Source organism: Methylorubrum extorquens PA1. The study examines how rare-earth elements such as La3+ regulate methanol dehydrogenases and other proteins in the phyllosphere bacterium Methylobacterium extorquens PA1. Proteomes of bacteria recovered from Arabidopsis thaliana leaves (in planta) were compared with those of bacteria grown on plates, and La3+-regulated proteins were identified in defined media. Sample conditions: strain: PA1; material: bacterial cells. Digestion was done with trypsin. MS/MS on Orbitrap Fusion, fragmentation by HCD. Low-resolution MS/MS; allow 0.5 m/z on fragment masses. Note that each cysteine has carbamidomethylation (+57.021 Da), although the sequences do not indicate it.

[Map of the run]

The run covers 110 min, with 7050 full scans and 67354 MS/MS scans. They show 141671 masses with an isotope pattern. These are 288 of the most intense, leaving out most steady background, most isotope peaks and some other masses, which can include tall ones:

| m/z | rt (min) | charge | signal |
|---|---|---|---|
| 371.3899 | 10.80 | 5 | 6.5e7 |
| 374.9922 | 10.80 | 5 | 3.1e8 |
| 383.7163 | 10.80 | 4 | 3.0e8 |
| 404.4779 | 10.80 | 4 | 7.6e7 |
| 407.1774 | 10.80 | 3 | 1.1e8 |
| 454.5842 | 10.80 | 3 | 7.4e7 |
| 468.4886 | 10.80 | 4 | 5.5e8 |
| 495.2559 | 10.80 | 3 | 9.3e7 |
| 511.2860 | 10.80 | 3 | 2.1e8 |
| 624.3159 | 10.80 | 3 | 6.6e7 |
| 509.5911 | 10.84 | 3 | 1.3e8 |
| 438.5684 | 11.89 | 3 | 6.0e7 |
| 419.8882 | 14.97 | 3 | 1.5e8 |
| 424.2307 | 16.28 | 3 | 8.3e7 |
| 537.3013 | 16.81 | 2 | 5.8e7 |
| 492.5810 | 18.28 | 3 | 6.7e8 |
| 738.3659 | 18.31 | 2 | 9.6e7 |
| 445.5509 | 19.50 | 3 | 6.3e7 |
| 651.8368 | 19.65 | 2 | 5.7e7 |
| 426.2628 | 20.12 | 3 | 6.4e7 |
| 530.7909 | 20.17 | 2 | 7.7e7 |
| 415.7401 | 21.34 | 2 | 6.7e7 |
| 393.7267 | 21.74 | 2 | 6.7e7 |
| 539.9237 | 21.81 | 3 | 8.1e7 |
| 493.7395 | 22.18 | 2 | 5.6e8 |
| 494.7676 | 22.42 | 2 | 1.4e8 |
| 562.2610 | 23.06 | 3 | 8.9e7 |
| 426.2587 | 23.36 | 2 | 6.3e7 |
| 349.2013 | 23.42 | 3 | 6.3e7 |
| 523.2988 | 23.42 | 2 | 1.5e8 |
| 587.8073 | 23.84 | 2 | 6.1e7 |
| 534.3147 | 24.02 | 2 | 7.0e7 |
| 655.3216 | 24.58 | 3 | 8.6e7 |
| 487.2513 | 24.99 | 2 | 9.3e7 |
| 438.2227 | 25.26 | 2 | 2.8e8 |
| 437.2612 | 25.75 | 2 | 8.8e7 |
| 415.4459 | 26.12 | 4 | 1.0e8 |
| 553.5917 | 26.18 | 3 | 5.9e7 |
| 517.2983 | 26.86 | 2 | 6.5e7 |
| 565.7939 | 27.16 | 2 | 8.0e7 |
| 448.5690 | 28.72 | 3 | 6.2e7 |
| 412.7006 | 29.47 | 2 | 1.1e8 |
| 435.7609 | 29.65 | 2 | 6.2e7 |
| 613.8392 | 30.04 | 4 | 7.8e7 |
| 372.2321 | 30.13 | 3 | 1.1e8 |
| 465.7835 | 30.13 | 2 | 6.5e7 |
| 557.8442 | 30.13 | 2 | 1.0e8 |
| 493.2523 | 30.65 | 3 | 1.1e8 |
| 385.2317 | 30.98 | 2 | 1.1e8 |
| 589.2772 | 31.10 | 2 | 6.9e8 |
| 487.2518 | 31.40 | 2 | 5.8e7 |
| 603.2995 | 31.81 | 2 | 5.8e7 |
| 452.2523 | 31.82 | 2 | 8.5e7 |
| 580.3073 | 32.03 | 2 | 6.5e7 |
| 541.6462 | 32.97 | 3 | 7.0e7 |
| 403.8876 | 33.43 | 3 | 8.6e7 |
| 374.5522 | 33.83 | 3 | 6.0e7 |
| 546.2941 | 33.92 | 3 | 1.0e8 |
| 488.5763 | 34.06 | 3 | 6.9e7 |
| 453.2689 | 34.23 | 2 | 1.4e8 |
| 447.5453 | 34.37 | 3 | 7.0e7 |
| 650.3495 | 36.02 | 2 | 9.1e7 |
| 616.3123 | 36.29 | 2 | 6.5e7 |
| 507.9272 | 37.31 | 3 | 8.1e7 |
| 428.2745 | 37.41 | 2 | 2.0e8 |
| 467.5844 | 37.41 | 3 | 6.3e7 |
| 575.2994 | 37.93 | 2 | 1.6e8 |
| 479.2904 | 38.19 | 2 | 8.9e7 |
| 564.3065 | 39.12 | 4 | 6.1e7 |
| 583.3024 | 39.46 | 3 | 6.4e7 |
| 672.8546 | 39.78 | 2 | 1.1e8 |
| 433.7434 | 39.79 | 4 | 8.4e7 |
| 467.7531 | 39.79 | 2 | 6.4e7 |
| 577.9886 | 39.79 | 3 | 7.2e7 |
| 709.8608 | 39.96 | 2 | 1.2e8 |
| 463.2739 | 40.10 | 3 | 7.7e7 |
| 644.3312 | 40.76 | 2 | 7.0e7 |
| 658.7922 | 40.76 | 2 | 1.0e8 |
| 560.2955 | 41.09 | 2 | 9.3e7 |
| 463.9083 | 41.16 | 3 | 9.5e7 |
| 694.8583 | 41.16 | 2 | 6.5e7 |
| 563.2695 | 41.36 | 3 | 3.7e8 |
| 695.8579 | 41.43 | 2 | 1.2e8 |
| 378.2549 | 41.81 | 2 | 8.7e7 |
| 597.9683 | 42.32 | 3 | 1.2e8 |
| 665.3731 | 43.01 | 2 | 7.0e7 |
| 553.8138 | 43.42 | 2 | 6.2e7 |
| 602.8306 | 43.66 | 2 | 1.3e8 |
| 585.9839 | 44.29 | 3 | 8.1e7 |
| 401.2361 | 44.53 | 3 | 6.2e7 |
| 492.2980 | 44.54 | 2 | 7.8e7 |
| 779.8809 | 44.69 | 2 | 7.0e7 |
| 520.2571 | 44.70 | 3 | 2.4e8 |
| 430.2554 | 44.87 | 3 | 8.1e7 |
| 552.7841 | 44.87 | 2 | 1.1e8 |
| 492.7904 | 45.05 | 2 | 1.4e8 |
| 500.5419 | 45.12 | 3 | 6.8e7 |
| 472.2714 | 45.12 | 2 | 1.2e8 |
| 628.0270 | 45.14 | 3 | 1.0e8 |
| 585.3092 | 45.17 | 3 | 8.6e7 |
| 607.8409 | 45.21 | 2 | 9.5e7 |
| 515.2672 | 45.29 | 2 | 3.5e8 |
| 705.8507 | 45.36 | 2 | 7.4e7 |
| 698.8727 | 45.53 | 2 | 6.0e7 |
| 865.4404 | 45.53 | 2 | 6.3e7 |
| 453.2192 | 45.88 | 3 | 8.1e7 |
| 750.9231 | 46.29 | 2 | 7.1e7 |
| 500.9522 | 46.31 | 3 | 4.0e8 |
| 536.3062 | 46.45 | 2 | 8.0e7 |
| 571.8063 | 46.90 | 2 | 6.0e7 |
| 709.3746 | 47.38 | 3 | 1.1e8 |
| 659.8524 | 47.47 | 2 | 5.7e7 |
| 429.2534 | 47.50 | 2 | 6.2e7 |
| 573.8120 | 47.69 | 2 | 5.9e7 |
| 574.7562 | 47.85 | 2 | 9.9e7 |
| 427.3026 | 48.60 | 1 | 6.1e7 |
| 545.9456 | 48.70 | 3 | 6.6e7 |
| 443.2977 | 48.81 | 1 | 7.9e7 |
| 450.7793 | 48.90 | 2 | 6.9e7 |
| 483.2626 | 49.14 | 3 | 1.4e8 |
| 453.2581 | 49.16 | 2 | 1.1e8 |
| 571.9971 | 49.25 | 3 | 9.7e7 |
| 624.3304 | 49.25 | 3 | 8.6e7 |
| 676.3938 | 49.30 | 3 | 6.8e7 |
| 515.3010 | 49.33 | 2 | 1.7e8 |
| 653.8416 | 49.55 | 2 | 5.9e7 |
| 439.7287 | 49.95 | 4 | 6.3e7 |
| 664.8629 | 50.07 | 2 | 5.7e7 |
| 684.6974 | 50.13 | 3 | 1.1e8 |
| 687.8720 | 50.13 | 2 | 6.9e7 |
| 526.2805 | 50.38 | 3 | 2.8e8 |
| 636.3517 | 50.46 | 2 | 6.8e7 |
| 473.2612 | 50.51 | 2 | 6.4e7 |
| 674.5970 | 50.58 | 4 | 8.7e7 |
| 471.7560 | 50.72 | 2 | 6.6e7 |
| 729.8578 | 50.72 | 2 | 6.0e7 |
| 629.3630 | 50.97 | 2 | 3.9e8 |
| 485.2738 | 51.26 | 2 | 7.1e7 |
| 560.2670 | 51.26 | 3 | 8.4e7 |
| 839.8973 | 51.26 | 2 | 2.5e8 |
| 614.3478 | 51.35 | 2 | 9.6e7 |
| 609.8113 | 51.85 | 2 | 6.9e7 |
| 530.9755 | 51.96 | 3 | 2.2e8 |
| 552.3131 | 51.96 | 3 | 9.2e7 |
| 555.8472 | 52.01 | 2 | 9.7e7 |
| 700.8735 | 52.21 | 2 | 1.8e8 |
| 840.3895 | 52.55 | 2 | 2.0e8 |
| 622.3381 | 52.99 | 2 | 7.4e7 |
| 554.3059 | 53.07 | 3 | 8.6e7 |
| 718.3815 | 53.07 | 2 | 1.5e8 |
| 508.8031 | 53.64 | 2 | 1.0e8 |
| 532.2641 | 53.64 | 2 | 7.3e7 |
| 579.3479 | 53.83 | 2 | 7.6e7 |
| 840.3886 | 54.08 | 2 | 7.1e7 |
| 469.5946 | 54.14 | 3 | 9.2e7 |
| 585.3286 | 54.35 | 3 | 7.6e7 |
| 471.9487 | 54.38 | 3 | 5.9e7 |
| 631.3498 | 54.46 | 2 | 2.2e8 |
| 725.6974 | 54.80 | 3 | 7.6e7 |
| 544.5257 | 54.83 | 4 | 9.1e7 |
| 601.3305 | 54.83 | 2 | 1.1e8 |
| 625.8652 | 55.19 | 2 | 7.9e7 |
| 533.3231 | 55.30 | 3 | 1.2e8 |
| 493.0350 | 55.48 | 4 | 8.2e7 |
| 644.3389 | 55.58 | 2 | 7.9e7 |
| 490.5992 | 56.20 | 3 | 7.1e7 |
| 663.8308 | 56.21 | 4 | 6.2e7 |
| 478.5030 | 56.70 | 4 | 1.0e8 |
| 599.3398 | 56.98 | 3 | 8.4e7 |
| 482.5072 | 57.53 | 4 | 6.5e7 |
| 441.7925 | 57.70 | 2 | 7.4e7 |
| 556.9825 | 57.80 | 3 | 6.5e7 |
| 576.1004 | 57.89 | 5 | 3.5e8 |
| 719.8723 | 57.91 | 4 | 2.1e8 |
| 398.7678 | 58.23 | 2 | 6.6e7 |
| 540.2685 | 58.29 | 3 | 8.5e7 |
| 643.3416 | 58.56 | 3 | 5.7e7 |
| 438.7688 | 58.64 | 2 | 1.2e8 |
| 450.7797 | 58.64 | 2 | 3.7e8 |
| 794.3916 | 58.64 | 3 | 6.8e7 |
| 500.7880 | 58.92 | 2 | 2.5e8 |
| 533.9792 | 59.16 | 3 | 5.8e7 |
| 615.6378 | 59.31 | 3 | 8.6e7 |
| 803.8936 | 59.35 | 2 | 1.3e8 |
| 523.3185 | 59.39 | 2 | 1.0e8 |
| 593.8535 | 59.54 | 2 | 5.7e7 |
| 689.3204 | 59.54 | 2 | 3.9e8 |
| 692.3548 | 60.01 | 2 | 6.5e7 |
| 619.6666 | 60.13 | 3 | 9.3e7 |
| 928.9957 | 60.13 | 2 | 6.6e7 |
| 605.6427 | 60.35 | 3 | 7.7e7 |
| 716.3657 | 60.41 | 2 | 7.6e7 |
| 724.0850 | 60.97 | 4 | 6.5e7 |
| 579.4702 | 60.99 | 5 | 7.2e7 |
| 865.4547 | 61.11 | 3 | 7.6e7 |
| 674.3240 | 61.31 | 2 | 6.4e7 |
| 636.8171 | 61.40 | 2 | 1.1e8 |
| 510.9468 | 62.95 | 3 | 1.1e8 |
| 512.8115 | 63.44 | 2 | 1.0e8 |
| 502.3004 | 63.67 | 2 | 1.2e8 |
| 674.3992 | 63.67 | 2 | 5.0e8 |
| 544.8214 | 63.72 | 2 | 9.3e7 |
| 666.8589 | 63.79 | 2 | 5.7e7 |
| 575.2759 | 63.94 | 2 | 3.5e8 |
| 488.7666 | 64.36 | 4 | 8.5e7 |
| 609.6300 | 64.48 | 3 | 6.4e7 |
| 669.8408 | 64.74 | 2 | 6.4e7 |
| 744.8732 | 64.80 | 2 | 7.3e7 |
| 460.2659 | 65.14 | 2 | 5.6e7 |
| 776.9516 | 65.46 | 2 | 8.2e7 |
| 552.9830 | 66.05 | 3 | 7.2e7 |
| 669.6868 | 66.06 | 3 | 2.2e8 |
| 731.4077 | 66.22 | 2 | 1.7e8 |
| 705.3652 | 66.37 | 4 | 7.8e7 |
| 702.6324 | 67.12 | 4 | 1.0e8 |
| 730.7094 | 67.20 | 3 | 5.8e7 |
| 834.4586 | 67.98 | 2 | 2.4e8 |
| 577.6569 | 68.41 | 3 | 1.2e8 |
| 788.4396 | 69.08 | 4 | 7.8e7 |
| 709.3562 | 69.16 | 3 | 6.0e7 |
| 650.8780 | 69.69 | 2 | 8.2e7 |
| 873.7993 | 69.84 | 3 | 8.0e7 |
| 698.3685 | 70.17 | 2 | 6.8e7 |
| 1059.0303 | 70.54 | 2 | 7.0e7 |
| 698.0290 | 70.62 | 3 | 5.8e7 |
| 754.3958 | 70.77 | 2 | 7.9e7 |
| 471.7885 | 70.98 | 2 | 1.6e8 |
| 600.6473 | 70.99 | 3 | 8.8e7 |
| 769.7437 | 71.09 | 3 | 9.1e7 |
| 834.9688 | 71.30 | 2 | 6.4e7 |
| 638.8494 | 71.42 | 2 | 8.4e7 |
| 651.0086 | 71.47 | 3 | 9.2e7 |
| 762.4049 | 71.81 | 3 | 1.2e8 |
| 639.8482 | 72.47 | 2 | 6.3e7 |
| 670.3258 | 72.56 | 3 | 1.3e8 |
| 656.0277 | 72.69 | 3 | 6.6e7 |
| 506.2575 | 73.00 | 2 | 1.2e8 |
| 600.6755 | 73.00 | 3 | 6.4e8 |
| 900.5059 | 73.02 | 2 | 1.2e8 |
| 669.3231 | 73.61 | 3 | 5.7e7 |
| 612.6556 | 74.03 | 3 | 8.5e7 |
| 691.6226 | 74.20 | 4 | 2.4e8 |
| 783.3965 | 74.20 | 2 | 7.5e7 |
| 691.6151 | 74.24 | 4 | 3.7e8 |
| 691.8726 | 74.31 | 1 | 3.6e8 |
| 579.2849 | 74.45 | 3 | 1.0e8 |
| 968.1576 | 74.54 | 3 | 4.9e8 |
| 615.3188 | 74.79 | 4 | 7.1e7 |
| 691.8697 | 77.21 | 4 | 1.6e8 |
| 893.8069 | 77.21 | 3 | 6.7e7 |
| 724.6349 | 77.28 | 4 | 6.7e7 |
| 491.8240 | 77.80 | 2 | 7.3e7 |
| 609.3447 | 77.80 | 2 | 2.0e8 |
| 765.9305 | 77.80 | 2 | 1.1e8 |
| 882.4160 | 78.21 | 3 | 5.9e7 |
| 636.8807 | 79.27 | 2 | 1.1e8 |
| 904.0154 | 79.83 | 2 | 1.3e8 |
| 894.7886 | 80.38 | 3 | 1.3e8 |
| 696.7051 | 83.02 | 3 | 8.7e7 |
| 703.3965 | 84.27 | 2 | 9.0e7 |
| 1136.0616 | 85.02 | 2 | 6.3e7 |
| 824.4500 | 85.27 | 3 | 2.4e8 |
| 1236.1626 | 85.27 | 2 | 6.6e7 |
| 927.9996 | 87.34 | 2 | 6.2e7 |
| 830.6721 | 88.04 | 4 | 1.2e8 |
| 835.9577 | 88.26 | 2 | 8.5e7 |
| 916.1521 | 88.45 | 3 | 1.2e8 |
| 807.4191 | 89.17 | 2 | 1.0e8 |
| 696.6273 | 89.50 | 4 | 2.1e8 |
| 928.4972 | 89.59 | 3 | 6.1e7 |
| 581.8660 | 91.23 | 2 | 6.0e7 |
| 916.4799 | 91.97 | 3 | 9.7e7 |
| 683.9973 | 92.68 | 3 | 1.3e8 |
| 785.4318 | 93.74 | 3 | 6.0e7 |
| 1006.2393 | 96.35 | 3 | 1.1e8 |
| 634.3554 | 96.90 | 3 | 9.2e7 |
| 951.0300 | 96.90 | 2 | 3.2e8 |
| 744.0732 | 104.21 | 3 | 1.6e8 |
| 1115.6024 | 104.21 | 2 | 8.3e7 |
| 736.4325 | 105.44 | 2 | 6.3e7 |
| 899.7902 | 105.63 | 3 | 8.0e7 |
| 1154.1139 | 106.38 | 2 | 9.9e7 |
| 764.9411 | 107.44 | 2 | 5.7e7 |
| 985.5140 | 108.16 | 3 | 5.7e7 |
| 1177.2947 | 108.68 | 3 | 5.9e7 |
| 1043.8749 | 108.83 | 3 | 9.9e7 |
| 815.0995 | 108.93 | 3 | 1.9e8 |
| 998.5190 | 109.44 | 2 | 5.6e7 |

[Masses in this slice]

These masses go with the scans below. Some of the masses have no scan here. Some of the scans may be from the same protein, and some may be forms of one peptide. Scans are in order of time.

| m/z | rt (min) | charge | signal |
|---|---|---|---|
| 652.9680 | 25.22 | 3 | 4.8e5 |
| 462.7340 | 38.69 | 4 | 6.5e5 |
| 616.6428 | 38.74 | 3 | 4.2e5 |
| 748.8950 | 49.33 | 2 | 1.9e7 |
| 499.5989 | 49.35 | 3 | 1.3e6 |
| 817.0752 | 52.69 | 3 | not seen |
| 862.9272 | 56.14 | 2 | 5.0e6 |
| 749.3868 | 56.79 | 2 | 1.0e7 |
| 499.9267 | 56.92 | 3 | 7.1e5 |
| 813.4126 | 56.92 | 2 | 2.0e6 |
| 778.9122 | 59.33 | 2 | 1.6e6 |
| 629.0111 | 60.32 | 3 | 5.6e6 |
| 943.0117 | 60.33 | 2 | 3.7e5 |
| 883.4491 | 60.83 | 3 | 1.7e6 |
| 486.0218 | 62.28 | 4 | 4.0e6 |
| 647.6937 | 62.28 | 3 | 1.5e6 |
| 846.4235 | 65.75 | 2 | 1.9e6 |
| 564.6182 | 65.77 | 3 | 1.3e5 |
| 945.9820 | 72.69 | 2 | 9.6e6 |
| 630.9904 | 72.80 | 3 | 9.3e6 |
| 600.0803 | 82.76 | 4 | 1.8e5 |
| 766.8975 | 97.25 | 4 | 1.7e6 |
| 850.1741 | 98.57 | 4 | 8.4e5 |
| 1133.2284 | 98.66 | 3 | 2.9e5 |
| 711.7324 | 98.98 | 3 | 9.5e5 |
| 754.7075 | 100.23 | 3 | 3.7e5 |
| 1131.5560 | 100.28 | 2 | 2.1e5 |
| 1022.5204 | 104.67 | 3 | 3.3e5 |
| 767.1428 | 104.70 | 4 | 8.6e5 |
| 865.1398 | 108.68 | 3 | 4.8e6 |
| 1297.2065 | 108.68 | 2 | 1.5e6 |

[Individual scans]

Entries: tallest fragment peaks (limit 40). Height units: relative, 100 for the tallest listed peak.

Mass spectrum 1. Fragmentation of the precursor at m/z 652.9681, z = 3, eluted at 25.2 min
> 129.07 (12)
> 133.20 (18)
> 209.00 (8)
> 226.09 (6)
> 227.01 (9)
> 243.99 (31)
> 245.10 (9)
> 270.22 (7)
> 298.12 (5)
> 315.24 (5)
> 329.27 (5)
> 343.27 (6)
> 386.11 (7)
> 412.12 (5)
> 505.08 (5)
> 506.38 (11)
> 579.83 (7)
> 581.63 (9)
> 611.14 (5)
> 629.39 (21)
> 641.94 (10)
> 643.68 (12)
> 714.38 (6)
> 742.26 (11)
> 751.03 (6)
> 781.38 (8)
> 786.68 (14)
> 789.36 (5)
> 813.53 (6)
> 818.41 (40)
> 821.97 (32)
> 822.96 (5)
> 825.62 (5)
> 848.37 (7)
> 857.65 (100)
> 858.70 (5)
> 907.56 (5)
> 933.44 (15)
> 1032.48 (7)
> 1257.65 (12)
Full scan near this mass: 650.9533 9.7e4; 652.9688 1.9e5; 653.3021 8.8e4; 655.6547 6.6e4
Labelled peaks: 818.41 is y7, 933.44 is y8, 1032.48 is y9, 1257.65 is y11, 629.39 is y11++, 751.03 is y13++, 786.68 is y14++, 821.97 is y15++, 857.65 is y16++, 243.99 is b2, 315.24 is b3, 386.11 is b4, 848.37 is y16-H2O++, 226.09 is b2-H2O, 227.01 is b2-NH3, 298.12 is b3-NH3, 742.26 is y13-H2O++ or y13-NH3++
Candidate sequences:
1) DQAAAENPKVDPTDESNR (almost certain)

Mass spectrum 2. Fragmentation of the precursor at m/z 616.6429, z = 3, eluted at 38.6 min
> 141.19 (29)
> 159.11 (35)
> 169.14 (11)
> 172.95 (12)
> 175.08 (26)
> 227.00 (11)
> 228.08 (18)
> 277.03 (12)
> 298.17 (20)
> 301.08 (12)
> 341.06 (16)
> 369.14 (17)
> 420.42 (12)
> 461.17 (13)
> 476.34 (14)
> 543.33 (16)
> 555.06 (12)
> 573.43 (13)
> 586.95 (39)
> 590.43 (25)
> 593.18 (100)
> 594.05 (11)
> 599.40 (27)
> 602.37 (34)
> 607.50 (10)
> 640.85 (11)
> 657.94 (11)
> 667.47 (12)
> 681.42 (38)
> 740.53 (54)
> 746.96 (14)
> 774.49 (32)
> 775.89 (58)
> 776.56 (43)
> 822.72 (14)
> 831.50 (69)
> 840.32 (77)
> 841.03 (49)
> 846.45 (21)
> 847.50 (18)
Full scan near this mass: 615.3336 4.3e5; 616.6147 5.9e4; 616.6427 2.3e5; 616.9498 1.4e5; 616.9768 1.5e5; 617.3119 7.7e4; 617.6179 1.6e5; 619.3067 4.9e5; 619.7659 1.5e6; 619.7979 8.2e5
Labelled peaks: 175.08 is y1, 461.17 is y4, 590.43 is y5, 602.37 is y11++, 740.53 is y13++, 775.89 is y14++, 840.32 is y15++, 593.18 is y16+++, 169.14 is b2, 298.17 is b3, 369.14 is b4, 831.50 is b8, 141.19 is a2
Candidate sequences:
1) APEAFEADLDKAEASKR (almost certain)

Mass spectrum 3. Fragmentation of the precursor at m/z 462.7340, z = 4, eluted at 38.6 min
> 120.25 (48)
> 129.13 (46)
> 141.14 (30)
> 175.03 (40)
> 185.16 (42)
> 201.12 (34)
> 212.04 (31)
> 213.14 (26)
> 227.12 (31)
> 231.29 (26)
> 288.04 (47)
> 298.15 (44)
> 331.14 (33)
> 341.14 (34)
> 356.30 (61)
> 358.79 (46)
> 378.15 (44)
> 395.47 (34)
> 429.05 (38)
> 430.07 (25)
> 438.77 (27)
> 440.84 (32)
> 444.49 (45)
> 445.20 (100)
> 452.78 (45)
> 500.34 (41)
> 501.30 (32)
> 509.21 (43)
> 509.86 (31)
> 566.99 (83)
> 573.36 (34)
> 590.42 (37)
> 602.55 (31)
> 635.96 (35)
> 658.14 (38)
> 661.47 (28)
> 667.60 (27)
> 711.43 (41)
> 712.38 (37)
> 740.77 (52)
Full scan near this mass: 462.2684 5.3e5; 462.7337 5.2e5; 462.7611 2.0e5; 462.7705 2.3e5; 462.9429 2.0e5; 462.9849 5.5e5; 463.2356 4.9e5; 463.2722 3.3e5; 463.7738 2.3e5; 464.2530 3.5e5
Same neutral mass as scan 2, in a different charge state and at about the same time. Shared peaks include scan 2's b3, y1, y5, y11++ and y13++.
Labelled peaks: 175.03 is y1, 231.29 is y4++, 590.42 is y5, 661.47 is y6, 452.78 is y8++, 509.21 is y9++, 566.99 is y10++, 602.55 is y11++, 445.20 is y12+++, 740.77 is y13++, 298.15 is b3, 141.14 is a2, 120.25 is imm. F
Candidate sequences:
1) APEAFEADLDKAEASKR (almost certain)

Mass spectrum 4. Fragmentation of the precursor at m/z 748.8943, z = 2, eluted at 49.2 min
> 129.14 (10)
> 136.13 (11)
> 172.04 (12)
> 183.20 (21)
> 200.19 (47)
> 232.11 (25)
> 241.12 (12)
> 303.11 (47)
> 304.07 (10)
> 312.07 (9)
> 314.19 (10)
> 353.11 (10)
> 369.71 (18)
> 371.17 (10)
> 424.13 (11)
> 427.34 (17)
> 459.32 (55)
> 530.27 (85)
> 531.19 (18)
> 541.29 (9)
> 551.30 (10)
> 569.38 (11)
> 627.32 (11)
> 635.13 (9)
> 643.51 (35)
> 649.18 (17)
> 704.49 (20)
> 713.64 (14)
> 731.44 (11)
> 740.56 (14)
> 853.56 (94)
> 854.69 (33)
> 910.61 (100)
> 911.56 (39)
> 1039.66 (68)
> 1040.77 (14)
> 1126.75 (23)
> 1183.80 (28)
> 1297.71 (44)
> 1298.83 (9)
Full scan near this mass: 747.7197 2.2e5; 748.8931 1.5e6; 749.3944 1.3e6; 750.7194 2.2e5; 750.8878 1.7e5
Labelled peaks: 232.11 is y2, 303.11 is y3, 459.32 is y5, 530.27 is y6, 643.51 is y7, 853.56 is y9, 427.34 is y9++, 910.61 is y10, 1039.66 is y11, 1126.75 is y12, 1183.80 is y13, 1297.71 is y14, 713.64 is y15++, 200.19 is b2, 314.19 is b3, 371.17 is b4, 704.49 is y15-H2O++, 183.20 is b2-NH3, 353.11 is b4-H2O, 569.38 is b6-H2O, 627.32 is b7-NH3, 172.04 is a2, 531.19 is y6 isotope, 854.69 is y9 isotope, 911.56 is y10 isotope, 1040.77 is y11 isotope, 1298.83 is y14 isotope
Candidate sequences:
1) AQNGSEGPLLAGVAGR (almost certain)

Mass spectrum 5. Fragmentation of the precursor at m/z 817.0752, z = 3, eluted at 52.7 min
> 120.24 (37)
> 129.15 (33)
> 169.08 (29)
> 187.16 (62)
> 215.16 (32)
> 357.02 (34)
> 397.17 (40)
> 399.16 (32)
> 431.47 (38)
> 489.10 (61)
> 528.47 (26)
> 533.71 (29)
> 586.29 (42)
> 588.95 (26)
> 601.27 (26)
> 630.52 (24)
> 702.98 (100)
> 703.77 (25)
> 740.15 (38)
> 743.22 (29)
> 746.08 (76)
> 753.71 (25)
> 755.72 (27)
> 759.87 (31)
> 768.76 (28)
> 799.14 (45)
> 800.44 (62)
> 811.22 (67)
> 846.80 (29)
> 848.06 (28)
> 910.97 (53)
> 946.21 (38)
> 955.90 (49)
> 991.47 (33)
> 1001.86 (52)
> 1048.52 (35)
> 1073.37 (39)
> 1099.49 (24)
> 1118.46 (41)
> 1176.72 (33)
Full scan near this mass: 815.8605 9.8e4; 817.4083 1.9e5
Labelled peaks: 489.10 is y9++, 1176.72 is y11, 588.95 is y11++, 846.80 is y16++, 946.21 is y18++, 1118.46 is y21++, 746.08 is y21+++, 215.16 is b2, 630.52 is b6, 528.47 is b10++, 1073.37 is b20++, 768.76 is b22+++, 129.15 is y1-H2O, 753.71 is y14-H2O++, 187.16 is a2, 431.47 is b4 or y8++, 120.24 is imm. F
Candidate sequences:
1) TLSEQAKAPEAFEADLDKAEASK (highly likely)

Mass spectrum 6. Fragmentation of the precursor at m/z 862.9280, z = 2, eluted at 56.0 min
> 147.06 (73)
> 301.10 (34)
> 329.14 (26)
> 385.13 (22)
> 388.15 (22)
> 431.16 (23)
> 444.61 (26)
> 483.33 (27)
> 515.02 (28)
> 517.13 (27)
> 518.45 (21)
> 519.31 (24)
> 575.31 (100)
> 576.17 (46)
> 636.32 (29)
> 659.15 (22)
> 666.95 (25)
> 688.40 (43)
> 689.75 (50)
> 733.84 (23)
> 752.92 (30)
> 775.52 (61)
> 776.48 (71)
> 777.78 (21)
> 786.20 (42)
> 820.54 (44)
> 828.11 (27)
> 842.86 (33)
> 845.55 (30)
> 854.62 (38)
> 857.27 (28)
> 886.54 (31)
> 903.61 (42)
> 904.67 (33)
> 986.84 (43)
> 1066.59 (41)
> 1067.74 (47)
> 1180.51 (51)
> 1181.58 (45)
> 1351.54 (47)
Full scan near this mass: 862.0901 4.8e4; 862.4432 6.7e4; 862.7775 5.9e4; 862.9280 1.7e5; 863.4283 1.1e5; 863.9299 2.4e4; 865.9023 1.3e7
Labelled peaks: 147.06 is y1, 431.16 is y5, 518.45 is y6, 575.31 is y7, 688.40 is y8, 775.52 is y9, 388.15 is y9++, 903.61 is y10, 1066.59 is y11, 1180.51 is y12, 659.15 is b7, 1351.54 is b14, 666.95 is y14-H2O++, 517.13 is a6, 576.17 is y7 isotope, 1181.58 is y12 isotope
Candidate sequences:
1) DTGTGLNYQSIGSGGGIK (almost certain)

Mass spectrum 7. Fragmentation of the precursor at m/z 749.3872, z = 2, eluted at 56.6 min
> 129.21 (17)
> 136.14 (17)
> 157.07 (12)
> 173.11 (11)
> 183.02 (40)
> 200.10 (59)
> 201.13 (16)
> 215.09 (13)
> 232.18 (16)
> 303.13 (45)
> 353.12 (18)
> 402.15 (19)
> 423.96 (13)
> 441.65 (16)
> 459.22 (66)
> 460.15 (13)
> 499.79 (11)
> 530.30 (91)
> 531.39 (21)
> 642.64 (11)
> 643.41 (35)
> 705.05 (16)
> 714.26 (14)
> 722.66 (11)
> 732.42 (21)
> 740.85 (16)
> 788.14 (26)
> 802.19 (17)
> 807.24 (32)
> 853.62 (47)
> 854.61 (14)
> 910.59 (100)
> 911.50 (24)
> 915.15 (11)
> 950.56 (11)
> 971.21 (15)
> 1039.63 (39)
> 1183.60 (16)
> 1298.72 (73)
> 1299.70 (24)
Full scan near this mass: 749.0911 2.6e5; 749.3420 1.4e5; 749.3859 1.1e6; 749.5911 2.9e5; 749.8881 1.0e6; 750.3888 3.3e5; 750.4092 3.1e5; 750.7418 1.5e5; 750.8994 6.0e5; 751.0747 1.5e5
Against scan 4, this peptide measures about 0.99 Da heavier. Shared peaks include scan 4's y2, y3, y6, y7, y9, y10, y11 and y13.
Labelled peaks: 232.18 is y2, 303.13 is y3, 402.15 is y4, 530.30 is y6, 643.41 is y7, 853.62 is y9, 910.59 is y10, 1039.63 is y11, 1183.60 is y13, 1298.72 is y14, 200.10 is b2, 157.07 is y1-H2O, 215.09 is y2-NH3, 705.05 is y15-H2O++, 183.02 is b2-NH3, 950.56 is b10-H2O, 459.22 is b5 or y5, 714.26 is y15++ or a8, 531.39 is y6 isotope, 854.61 is y9 isotope, 911.50 is y10 isotope, 1299.70 is y14 isotope
Candidate sequences:
1) AQN[+0.9840]GSEGPLLAGVAGR (almost certain)

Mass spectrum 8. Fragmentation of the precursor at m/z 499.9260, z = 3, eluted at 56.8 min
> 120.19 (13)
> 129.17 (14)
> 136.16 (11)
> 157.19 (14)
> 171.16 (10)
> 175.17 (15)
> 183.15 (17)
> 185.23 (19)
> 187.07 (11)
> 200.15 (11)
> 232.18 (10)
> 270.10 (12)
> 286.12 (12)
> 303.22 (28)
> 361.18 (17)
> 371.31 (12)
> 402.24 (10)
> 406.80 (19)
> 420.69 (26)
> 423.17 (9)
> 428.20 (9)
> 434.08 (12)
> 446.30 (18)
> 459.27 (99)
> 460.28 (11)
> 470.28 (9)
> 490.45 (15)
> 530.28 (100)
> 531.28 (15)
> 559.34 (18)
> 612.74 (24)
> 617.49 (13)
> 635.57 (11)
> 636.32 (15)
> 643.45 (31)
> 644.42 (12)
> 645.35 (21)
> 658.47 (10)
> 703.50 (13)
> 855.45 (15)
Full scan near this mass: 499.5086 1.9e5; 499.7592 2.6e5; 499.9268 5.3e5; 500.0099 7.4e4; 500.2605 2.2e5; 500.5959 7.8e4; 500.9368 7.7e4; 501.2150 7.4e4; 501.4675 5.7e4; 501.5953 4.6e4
Same neutral mass as scan 7, in a different charge state and at about the same time. Recurring here: scan 7's b2, y2, y3, y4, y6 and y7.
Labelled peaks: 175.17 is y1, 232.18 is y2, 303.22 is y3, 402.24 is y4, 530.28 is y6, 643.45 is y7, 200.15 is b2, 645.35 is b7, 855.45 is b9, 428.20 is b9++, 157.19 is y1-H2O, 183.15 is b2-NH3, 459.27 is y5 or b5, 531.28 is y6 isotope, 644.42 is y7 isotope
Candidate sequences:
1) AQN[+0.9840]GSEGPLLAGVAGR (highly likely)

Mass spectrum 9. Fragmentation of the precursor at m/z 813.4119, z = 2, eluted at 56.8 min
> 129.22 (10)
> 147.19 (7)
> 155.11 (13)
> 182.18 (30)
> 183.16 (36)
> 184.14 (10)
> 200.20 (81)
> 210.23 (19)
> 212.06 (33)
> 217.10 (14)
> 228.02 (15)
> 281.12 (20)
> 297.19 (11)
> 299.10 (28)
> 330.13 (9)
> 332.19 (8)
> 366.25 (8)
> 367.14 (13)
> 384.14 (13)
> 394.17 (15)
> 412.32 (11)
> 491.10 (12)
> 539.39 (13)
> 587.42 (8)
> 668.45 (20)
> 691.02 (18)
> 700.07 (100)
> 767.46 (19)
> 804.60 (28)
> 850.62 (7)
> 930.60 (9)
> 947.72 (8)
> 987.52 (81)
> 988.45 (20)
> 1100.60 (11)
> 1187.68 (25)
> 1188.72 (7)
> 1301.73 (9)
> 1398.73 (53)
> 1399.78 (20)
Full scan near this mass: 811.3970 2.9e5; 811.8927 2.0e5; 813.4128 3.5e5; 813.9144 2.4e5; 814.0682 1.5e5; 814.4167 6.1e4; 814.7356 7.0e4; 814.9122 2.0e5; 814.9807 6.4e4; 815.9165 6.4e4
Labelled peaks: 147.19 is y1, 539.39 is y5, 668.45 is y6, 767.46 is y7, 384.14 is y7++, 930.60 is y8, 987.52 is y9, 1100.60 is y10, 1187.68 is y11, 1301.73 is y12, 1398.73 is y13, 700.07 is y13++, 129.22 is y1-H2O, 691.02 is y13-H2O++, 210.23 is b2-H2O, 200.20 is a2, 297.19 is a3, 804.60 is p-H2O++, 988.45 is y9 isotope, 1188.72 is y11 isotope, 1399.78 is y13 isotope
Candidate sequences:
1) QVPNSIGYVESAYAK (almost certain)

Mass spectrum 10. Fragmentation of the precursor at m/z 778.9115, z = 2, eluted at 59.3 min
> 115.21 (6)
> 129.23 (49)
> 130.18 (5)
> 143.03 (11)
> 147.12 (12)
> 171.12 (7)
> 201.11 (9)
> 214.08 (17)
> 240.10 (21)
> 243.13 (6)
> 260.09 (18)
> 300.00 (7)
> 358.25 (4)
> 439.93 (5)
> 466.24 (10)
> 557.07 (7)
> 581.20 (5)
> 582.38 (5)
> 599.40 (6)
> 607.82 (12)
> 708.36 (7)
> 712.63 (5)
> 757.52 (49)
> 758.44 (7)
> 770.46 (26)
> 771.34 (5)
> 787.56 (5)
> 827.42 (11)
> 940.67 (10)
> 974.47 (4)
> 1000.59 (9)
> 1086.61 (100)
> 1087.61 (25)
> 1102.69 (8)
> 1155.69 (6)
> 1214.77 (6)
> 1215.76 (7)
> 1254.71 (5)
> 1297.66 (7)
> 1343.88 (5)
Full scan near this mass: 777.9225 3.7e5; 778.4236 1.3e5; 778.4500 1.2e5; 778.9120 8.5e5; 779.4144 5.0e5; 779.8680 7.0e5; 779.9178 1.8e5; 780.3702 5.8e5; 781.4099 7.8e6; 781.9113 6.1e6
Labelled peaks: 147.12 is y1, 260.09 is y2, 787.56 is y7, 1086.61 is y10, 1214.77 is y11, 607.82 is y11++, 1343.88 is y12, 143.03 is b1, 214.08 is b2, 940.67 is b9, 1297.66 is b12, 129.23 is y1-H2O, 243.13 is y2-NH3, 358.25 is y3-NH3, 599.40 is y5-H2O, 115.21 is a1, 1087.61 is y10 isotope
Candidate sequences:
1) [+43.0058]-VAEKPSDAVIEDIK (highly likely)

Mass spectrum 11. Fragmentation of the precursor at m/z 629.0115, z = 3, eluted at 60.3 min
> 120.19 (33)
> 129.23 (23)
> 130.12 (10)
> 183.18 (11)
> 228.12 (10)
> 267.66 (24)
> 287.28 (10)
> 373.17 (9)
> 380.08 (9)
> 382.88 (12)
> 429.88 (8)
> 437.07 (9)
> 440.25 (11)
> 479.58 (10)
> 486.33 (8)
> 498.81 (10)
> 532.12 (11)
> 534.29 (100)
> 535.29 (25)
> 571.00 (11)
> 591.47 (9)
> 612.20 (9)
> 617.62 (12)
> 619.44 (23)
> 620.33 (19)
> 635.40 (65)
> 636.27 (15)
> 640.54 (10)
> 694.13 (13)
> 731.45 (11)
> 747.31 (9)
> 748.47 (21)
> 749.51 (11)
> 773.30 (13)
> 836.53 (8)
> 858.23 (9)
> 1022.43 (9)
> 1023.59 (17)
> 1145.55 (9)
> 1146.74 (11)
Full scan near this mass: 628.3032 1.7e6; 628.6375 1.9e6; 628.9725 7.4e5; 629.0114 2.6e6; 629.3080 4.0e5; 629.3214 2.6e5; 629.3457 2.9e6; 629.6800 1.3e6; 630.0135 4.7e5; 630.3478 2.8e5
Labelled peaks: 534.29 is y4, 267.66 is y4++, 635.40 is y5, 748.47 is y6, 1145.55 is y10, 694.13 is y12++, 591.47 is y16+++, 228.12 is b2, 1023.59 is b10, 731.45 is y6-NH3, 535.29 is y4 isotope, 636.27 is y5 isotope, 749.51 is y6 isotope
Candidate sequences:
1) LNDGVKLPDANITPVYR (almost certain)

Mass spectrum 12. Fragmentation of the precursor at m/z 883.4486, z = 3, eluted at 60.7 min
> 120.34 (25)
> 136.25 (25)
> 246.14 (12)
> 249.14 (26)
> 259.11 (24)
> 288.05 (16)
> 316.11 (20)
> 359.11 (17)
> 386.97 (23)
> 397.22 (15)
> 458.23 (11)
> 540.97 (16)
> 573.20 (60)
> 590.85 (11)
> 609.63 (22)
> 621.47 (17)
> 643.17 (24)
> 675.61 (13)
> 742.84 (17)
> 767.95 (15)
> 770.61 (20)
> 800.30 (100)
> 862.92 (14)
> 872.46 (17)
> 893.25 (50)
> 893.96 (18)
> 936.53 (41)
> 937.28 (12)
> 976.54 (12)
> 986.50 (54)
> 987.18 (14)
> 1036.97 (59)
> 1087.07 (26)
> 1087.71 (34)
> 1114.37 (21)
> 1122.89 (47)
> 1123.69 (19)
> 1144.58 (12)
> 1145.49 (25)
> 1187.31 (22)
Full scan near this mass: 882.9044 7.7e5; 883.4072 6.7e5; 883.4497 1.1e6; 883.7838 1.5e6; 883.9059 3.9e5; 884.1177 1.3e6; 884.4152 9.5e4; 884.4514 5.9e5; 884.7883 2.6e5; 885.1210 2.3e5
Labelled peaks: 246.14 is y2, 675.61 is y7, 609.63 is y13++, 800.30 is y17++, 893.25 is y18++, 936.53 is y19++, 986.50 is y20++, 1036.97 is y21++, 1087.07 is y22++, 1122.89 is y23++, 259.11 is b2-H2O, 316.11 is b3-H2O, 458.23 is b5-H2O, 249.14 is a2
Candidate sequences:
1) EFGAATTVSWPVGQGGKGNEGVTATVK (highly likely)

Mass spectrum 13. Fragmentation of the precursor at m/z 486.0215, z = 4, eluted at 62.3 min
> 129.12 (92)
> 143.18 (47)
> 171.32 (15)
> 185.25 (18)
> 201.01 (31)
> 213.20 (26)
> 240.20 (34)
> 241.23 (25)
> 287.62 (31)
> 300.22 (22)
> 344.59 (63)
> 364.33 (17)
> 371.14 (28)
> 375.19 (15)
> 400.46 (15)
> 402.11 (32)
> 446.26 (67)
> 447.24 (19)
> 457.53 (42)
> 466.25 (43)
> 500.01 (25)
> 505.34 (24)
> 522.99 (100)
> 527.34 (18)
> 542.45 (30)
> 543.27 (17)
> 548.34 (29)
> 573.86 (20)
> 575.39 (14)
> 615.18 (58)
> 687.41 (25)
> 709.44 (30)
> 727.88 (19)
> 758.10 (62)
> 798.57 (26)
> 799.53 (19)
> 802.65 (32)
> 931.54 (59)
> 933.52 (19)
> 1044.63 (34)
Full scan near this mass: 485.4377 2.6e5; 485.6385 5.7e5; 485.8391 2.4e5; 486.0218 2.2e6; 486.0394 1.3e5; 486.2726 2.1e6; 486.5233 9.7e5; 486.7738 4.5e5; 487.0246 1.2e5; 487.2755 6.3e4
Labelled peaks: 375.19 is y3, 446.26 is y4, 287.62 is y5++, 687.41 is y6, 802.65 is y7, 931.54 is y8, 466.25 is y8++, 1044.63 is y9, 522.99 is y9++, 548.34 is y15+++, 300.22 is b3, 364.33 is b7++, 798.57 is b8, 143.18 is a2, 447.24 is y4 isotope
Candidate sequences:
1) VAEKPSDAVIEDIKASLR (almost certain)

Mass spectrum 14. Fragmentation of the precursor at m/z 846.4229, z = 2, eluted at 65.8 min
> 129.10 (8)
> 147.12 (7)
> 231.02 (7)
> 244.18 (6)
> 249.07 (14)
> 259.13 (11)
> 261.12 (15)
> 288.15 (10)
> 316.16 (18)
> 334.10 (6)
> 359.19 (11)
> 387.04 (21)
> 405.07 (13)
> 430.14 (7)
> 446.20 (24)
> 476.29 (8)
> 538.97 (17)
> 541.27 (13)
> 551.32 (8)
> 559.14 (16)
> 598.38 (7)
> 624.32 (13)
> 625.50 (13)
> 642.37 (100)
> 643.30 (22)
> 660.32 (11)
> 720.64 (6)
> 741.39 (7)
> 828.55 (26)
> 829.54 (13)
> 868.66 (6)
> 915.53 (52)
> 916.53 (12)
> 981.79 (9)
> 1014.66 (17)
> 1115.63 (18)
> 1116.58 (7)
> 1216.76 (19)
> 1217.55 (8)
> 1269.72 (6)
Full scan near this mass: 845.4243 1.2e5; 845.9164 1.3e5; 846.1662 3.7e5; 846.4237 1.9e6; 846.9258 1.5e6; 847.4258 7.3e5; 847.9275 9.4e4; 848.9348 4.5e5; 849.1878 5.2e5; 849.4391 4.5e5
Labelled peaks: 147.12 is y1, 261.12 is y3, 446.20 is y5, 642.37 is y7, 828.55 is y8, 915.53 is y9, 1014.66 is y10, 1115.63 is y11, 1216.76 is y12, 334.10 is b3, 405.07 is b4, 476.29 is b5, 129.10 is y1-H2O, 244.18 is y3-NH3, 624.32 is y7-H2O, 625.50 is y7-NH3, 1269.72 is y13-H2O, 259.13 is b2-H2O, 316.16 is b3-H2O, 387.04 is b4-H2O, 559.14 is b6-H2O, 660.32 is b7-H2O, 249.07 is a2, 643.30 is y7 isotope, 829.54 is y8 isotope, 916.53 is y9 isotope, 1116.58 is y11 isotope
Candidate sequences:
1) EFGAATTVSWPVGQGGK (almost certain)

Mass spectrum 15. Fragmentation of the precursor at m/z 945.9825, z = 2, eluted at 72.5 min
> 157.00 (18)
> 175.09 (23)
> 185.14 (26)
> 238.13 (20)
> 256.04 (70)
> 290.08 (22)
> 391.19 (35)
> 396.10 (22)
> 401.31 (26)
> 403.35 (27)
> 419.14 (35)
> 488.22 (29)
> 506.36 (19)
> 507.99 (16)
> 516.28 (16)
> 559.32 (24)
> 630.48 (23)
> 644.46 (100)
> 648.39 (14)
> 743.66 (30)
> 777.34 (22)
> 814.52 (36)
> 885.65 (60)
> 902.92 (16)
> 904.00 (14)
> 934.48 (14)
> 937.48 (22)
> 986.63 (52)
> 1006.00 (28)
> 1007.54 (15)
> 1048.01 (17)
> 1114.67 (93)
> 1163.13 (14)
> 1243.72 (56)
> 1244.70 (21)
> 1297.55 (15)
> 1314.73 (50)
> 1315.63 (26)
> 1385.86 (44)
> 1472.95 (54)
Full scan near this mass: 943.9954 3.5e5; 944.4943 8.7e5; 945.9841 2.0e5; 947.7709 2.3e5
Labelled peaks: 175.09 is y1, 290.08 is y2, 403.35 is y3, 516.28 is y4, 644.46 is y6, 743.66 is y7, 814.52 is y8, 885.65 is y9, 986.63 is y10, 1114.67 is y11, 1243.72 is y12, 1314.73 is y13, 1385.86 is y14, 1472.95 is y15, 902.92 is y18++, 185.14 is b2, 256.04 is b3, 419.14 is b4, 506.36 is b5, 648.39 is b7, 777.34 is b8, 238.13 is b3-H2O, 401.31 is b4-H2O, 488.22 is b5-H2O, 559.32 is b6-H2O, 630.48 is b7-H2O, 157.00 is a2, 391.19 is a4, 1244.70 is y12 isotope, 1315.63 is y13 isotope
Candidate sequences:
1) SPAYSAAEQTAAVGALLDR (almost certain)

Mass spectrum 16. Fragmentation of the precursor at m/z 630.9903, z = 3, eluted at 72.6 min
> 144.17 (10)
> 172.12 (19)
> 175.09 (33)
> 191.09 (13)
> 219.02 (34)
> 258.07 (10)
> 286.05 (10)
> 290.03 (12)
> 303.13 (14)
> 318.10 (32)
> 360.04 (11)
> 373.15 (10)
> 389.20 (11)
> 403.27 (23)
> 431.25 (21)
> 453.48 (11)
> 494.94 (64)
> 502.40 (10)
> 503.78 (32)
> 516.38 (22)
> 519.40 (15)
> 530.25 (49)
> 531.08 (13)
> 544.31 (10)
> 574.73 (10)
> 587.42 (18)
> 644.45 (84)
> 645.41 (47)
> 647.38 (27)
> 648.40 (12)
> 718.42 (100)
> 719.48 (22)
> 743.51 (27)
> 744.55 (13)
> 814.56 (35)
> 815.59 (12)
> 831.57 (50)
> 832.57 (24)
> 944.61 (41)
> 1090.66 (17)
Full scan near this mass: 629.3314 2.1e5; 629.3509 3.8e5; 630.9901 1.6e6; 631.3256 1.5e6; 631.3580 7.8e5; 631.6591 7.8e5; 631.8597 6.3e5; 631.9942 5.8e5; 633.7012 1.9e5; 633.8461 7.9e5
The same neutral mass as scan 15, at another charge and at about the same time. Shared peaks include that scan's y1, y3, y4, y6, y7 and y8.
Labelled peaks: 175.09 is y1, 403.27 is y3, 516.38 is y4, 587.42 is y5, 644.45 is y6, 743.51 is y7, 814.56 is y8, 389.20 is b8++, 453.48 is b9++, 503.78 is b10++, 574.73 is b12++, 494.94 is b10-H2O++, 530.25 is b11-H2O++, 645.41 is y6 isotope, 744.55 is y7 isotope, 815.59 is y8 isotope
Candidate sequences:
1) SPAYSAAEQTAAVGALLDR (almost certain)

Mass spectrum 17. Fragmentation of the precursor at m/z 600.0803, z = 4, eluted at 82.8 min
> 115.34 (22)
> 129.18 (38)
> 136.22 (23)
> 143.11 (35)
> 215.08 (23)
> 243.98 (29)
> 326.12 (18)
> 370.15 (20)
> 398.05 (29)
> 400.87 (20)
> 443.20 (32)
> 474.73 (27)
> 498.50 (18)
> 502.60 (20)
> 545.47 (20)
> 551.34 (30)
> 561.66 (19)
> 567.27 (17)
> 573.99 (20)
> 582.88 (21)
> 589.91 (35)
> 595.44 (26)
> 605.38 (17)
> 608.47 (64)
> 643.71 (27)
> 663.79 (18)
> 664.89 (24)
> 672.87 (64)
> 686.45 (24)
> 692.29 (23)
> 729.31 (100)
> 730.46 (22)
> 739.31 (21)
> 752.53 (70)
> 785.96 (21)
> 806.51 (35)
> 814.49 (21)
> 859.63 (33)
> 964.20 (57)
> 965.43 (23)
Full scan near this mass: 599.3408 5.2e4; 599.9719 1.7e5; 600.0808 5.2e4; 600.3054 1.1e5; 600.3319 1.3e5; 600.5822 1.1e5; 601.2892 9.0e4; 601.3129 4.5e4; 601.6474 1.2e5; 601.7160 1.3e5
Labelled peaks: 859.63 is y8, 608.47 is y11++, 672.87 is y12++, 729.31 is y13++, 814.49 is y15++, 964.20 is y18++, 752.53 is y21+++, 143.11 is b1, 129.18 is y1-H2O, 582.88 is b11-H2O++, 551.34 is b5-NH3 or y10++
Candidate sequences:
1) [+43.0058]-VAEKPSDAVIEDIKASLRDVAK (less likely)

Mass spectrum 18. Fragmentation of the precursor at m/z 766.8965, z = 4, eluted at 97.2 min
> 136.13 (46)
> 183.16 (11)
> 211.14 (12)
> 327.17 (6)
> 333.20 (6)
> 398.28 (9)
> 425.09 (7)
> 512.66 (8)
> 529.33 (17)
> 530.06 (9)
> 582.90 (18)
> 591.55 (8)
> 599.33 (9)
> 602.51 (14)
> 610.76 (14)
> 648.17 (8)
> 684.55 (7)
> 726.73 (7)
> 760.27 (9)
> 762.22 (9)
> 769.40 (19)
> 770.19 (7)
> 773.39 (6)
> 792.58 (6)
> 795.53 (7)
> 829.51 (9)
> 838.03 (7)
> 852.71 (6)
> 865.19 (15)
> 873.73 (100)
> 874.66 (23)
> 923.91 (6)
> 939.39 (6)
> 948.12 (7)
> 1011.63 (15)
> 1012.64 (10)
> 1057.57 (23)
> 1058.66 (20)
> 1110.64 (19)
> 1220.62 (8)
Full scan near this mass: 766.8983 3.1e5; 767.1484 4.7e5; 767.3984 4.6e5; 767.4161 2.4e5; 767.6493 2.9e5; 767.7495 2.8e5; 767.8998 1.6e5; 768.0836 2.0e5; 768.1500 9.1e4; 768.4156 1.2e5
Labelled peaks: 333.20 is y2, 1011.63 is y8, 1110.64 is y9, 512.66 is y13+++, 873.73 is y15++, 582.90 is y15+++, 599.33 is b6, 829.51 is b8, 1057.57 is b10, 529.33 is b10++, 1220.62 is b11, 610.76 is b11++, 398.28 is b4-NH3, 136.13 is imm. Y, 1012.64 is y8 isotope
Candidate sequences:
1) NGDKLATELDYVPLPDNVVGLIHEEWK (highly likely)

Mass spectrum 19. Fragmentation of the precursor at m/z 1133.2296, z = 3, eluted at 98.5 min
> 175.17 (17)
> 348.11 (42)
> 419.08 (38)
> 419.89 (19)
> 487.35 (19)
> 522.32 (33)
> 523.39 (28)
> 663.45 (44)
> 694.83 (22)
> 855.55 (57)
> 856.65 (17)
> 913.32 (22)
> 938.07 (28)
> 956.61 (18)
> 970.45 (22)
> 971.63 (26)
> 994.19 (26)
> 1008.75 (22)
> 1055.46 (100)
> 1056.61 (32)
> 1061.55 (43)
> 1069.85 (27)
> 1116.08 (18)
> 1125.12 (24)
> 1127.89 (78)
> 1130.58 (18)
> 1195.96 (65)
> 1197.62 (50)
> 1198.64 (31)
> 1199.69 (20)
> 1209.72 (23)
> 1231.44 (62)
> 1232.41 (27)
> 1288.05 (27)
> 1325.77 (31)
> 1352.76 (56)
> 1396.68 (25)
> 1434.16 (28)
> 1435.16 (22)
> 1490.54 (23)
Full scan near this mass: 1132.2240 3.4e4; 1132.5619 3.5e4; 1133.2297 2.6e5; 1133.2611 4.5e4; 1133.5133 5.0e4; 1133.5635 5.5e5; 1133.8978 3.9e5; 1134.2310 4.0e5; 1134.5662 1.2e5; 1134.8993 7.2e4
Labelled peaks: 175.17 is y1, 522.32 is y4, 855.55 is y7, 970.45 is y8, 1197.62 is y10, 1325.77 is y11, 663.45 is y11++, 1396.68 is y12, 913.32 is y16++, 1069.85 is y19++, 1195.96 is y21++, 1231.44 is y22++, 1288.05 is y23++, 1434.16 is y25++, 1490.54 is y26++, 994.19 is y26+++, 1055.46 is y28+++, 348.11 is b3, 419.08 is b4, 1008.75 is b9, 694.83 is b12++, 856.65 is y7 isotope, 1198.64 is y10 isotope
Candidate sequences:
1) YALALYELAHDQGQVDDVAKNLDAFDALYR (almost certain)

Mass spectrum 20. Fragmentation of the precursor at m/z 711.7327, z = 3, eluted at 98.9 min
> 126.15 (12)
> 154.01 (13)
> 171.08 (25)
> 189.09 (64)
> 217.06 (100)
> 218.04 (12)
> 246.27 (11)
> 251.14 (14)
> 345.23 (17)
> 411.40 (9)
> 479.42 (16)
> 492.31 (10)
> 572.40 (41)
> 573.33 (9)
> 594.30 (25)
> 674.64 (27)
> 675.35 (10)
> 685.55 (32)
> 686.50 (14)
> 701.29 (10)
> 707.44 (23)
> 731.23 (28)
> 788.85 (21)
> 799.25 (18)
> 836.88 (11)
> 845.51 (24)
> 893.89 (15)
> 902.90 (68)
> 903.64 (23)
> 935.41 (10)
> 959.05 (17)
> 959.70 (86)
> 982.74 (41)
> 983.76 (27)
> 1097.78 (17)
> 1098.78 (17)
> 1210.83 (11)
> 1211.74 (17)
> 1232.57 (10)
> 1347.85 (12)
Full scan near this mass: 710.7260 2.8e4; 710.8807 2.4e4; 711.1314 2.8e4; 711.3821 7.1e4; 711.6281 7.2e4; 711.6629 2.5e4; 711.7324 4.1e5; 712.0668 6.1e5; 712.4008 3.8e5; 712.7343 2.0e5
Labelled peaks: 246.27 is y2, 345.23 is y3, 572.40 is y6, 685.55 is y7, 982.74 is y10, 492.31 is y10++, 1097.78 is y11, 1210.83 is y12, 1347.85 is y13, 674.64 is y13++, 731.23 is y14++, 788.85 is y15++, 902.90 is y17++, 959.05 is y18++, 217.06 is b2, 189.09 is a2, 573.33 is y6 isotope, 686.50 is y7 isotope, 983.76 is y10 isotope
Candidate sequences:
1) SEIDLDLHIDPSLIGGIVVK (almost certain)

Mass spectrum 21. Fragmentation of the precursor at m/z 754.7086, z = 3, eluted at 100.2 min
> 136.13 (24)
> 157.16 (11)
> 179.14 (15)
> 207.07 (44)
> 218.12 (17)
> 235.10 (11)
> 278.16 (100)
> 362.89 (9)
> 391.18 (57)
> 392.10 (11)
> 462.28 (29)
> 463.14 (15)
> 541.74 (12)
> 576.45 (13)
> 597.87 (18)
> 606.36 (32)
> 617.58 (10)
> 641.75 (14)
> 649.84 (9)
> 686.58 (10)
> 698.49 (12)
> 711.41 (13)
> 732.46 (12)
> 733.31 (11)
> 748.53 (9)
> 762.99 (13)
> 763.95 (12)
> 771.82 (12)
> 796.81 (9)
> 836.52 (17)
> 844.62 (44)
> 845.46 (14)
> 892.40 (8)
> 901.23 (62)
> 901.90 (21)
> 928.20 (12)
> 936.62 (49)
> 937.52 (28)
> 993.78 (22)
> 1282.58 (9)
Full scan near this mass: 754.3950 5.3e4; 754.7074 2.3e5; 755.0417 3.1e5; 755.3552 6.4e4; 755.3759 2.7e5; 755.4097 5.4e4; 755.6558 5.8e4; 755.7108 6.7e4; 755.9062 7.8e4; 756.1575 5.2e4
Labelled peaks: 218.12 is y2, 606.36 is y11++, 1282.58 is y12, 641.75 is y12++, 698.49 is y13++, 762.99 is y14++, 844.62 is y15++, 901.23 is y16++, 936.62 is y17++, 207.07 is b1, 278.16 is b2, 391.18 is b3, 462.28 is b4, 179.14 is a1, 892.40 is y16-NH3++ or y16-H2O++, 136.13 is imm. Y, 392.10 is b3 isotope
Candidate sequences:
1) [+43.0058]-YALALYELAHDQGQVDDVAK (highly likely)

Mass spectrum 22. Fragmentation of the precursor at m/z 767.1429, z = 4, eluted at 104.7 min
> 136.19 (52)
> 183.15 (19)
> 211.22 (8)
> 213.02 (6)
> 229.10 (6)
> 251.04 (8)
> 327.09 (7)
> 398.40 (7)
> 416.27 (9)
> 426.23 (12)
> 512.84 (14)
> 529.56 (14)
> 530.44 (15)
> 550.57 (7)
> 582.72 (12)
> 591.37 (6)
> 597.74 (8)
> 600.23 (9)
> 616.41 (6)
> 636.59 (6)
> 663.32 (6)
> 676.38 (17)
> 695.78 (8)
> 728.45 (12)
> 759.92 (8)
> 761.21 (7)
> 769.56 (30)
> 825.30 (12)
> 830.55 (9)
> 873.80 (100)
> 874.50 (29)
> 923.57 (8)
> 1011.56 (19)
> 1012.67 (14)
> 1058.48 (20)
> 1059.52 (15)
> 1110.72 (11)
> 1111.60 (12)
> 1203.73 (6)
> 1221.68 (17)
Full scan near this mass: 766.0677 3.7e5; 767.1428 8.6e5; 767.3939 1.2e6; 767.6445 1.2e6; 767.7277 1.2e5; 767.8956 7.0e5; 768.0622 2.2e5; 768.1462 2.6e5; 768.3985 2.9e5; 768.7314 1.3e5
Against scan 18, this peptide measures about 0.99 Da heavier. The peaks in common include scan 18's y8, y9, y13+++ and y15++.
Labelled peaks: 591.37 is y4, 728.45 is y5, 1011.56 is y8, 1110.72 is y9, 512.84 is y13+++, 825.30 is y14++, 550.57 is y14+++, 873.80 is y15++, 416.27 is b4, 529.56 is b5, 600.23 is b6, 830.55 is b8, 1058.48 is b10, 1221.68 is b11, 398.40 is b4-H2O, 1203.73 is b11-H2O, 136.19 is imm. Y, 1012.67 is y8 isotope, 1059.52 is b10 isotope
Candidate sequences:
1) N[+0.9840]GDKLATELDYVPLPDNVVGLIHEEWK (highly likely)

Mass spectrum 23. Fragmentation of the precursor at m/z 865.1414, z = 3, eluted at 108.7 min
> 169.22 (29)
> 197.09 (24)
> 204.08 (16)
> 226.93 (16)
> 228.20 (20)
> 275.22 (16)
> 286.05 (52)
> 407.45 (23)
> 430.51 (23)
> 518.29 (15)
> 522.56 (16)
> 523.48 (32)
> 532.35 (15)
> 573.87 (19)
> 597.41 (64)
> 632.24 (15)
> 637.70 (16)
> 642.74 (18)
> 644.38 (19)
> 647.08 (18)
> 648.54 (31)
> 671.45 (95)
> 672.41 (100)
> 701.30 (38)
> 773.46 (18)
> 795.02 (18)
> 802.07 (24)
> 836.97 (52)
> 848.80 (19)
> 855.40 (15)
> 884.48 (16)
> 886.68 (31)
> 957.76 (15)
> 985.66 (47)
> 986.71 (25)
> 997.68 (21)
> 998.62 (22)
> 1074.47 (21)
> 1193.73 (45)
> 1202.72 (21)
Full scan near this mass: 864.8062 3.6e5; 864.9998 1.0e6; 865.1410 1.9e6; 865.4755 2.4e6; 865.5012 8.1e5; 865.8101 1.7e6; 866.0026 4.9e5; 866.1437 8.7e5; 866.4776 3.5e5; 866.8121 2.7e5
Labelled peaks: 204.08 is y2, 275.22 is y3, 671.45 is y7, 884.48 is y9, 997.68 is y10, 1193.73 is y12, 597.41 is y12++, 647.08 is y13++, 286.05 is b3, 957.76 is b9, 1202.72 is b12, 701.30 is b14++, 855.40 is b17++
Candidate sequences:
1) DGLVQFPTVMGGVVPVINVPGIEAGK (highly likely)

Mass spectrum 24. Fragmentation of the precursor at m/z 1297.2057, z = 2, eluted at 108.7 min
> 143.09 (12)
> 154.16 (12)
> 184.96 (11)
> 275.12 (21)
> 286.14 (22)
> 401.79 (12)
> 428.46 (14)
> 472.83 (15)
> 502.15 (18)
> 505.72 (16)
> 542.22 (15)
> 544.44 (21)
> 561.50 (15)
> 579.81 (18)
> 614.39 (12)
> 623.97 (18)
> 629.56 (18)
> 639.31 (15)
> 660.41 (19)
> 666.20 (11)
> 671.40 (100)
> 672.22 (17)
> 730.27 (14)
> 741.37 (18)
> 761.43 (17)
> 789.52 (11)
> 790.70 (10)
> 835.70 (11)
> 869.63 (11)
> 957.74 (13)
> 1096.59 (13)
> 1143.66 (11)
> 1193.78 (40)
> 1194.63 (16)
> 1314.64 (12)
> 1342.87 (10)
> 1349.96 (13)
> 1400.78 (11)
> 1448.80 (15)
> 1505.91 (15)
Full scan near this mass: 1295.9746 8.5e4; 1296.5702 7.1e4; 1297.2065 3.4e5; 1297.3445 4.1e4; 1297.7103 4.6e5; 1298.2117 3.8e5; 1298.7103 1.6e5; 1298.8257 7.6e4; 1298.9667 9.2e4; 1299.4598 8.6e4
The same neutral mass as scan 23, in a different charge state and at about the same time. Shared peaks include scan 23's b3, b9, y3, y7 and y12.
Labelled peaks: 275.12 is y3, 671.40 is y7, 1096.59 is y11, 1193.78 is y12, 1448.80 is y15, 1505.91 is y16, 286.14 is b3, 660.41 is b6, 957.74 is b9, 1400.78 is b14, 672.22 is y7 isotope, 1194.63 is y12 isotope
Candidate sequences:
1) DGLVQFPTVMGGVVPVINVPGIEAGK (highly likely)

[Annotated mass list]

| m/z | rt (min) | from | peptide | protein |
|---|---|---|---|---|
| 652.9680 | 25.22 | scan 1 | DQAAAENPKVDPTDESNR | DUF3072 domain-containing protein (A0A1S1PBB4) |
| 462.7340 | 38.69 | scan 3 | APEAFEADLDKAEASKR | DUF3072 domain-containing protein (A0A1S1PBB4) |
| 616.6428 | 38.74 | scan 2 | APEAFEADLDKAEASKR | DUF3072 domain-containing protein (A0A1S1PBB4) |
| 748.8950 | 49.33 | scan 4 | AQNGSEGPLLAGVAGR | atpH |
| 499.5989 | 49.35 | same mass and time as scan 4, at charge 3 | AQNGSEGPLLAGVAGR | atpH |
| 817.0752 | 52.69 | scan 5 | TLSEQAKAPEAFEADLDKAEASK | DUF3072 domain-containing protein (A0A1S1PBB4) |
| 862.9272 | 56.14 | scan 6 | DTGTGLNYQSIGSGGGIK | Phosphate-binding protein PstS (B7KV03) |
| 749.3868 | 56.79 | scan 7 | AQN[+0.9840]GSEGPLLAGVAGR | atpH |
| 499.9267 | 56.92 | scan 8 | AQN[+0.9840]GSEGPLLAGVAGR | atpH |
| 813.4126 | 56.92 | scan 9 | QVPNSIGYVESAYAK | Phosphate-binding protein PstS (B7KV03) |
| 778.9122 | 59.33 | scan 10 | [+43.0058]-VAEKPSDAVIEDIK | atpH |
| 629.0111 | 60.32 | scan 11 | LNDGVKLPDANITPVYR | Phosphate-binding protein PstS (B7KV03) |
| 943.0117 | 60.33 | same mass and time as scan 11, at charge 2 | LNDGVKLPDANITPVYR | Phosphate-binding protein PstS (B7KV03) |
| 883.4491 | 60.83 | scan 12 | EFGAATTVSWPVGQGGKGNEGVTATVK | Phosphate-binding protein PstS (B7KV03) |
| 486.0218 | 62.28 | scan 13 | VAEKPSDAVIEDIKASLR | atpH |
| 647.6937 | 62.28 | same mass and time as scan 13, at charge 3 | VAEKPSDAVIEDIKASLR | atpH |
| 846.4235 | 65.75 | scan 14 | EFGAATTVSWPVGQGGK | Phosphate-binding protein PstS (B7KV03) |
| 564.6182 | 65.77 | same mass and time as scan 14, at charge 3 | EFGAATTVSWPVGQGGK | Phosphate-binding protein PstS (B7KV03) |
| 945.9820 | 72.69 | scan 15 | SPAYSAAEQTAAVGALLDR | atpH |
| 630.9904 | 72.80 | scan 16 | SPAYSAAEQTAAVGALLDR | atpH |
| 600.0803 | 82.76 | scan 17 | [+43.0058]-VAEKPSDAVIEDIKASLRDVAK (only a guess) | atpH, if the peptide is right |
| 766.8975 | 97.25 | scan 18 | NGDKLATELDYVPLPDNVVGLIHEEWK | Phosphate-binding protein PstS (B7KV03) |
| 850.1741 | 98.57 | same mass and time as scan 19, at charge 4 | YALALYELAHDQGQVDDVAKNLDAFDALYR | atpH |
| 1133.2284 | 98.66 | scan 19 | YALALYELAHDQGQVDDVAKNLDAFDALYR | atpH |
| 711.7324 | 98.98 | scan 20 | SEIDLDLHIDPSLIGGIVVK | atpH |
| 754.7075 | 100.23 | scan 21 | [+43.0058]-YALALYELAHDQGQVDDVAK | atpH |
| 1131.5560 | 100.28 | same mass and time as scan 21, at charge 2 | [+43.0058]-YALALYELAHDQGQVDDVAK | atpH |
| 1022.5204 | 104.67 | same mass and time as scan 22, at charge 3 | N[+0.9840]GDKLATELDYVPLPDNVVGLIHEEWK | Phosphate-binding protein PstS (B7KV03) |
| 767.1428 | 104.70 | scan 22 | N[+0.9840]GDKLATELDYVPLPDNVVGLIHEEWK | Phosphate-binding protein PstS (B7KV03) |
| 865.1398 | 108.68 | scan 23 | DGLVQFPTVMGGVVPVINVPGIEAGK | Phosphate-binding protein PstS (B7KV03) |
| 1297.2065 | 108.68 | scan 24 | DGLVQFPTVMGGVVPVINVPGIEAGK | Phosphate-binding protein PstS (B7KV03) |

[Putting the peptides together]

- Scans 1, 2, 3 and 5: 3 peptides of DUF3072 domain-containing protein (BK022_06860, A0A1S1PBB4, Methylorubrum extorquens). These scans cover residues 12-29 and 53-76 of its 87 residues.
- Scans 4, 7, 8, 10, 13, 15, 16, 19, 20 and 21: 7 peptides of ATP synthase subunit delta (atpH, A9W2R4, Methylorubrum extorquens). These scans cover residues 2-47, 58-76, 123-140 and 145-164 of its 189 residues. Scan 17 may belong here too.
- Scans 6, 9, 11, 12, 14, 18, 22, 23 and 24: 7 peptides of Phosphate-binding protein PstS (Mchl_5180, B7KV03, Methylorubrum extorquens). These scans cover residues 48-65, 89-114, 141-157, 181-222 and 307-333 of its 346 residues.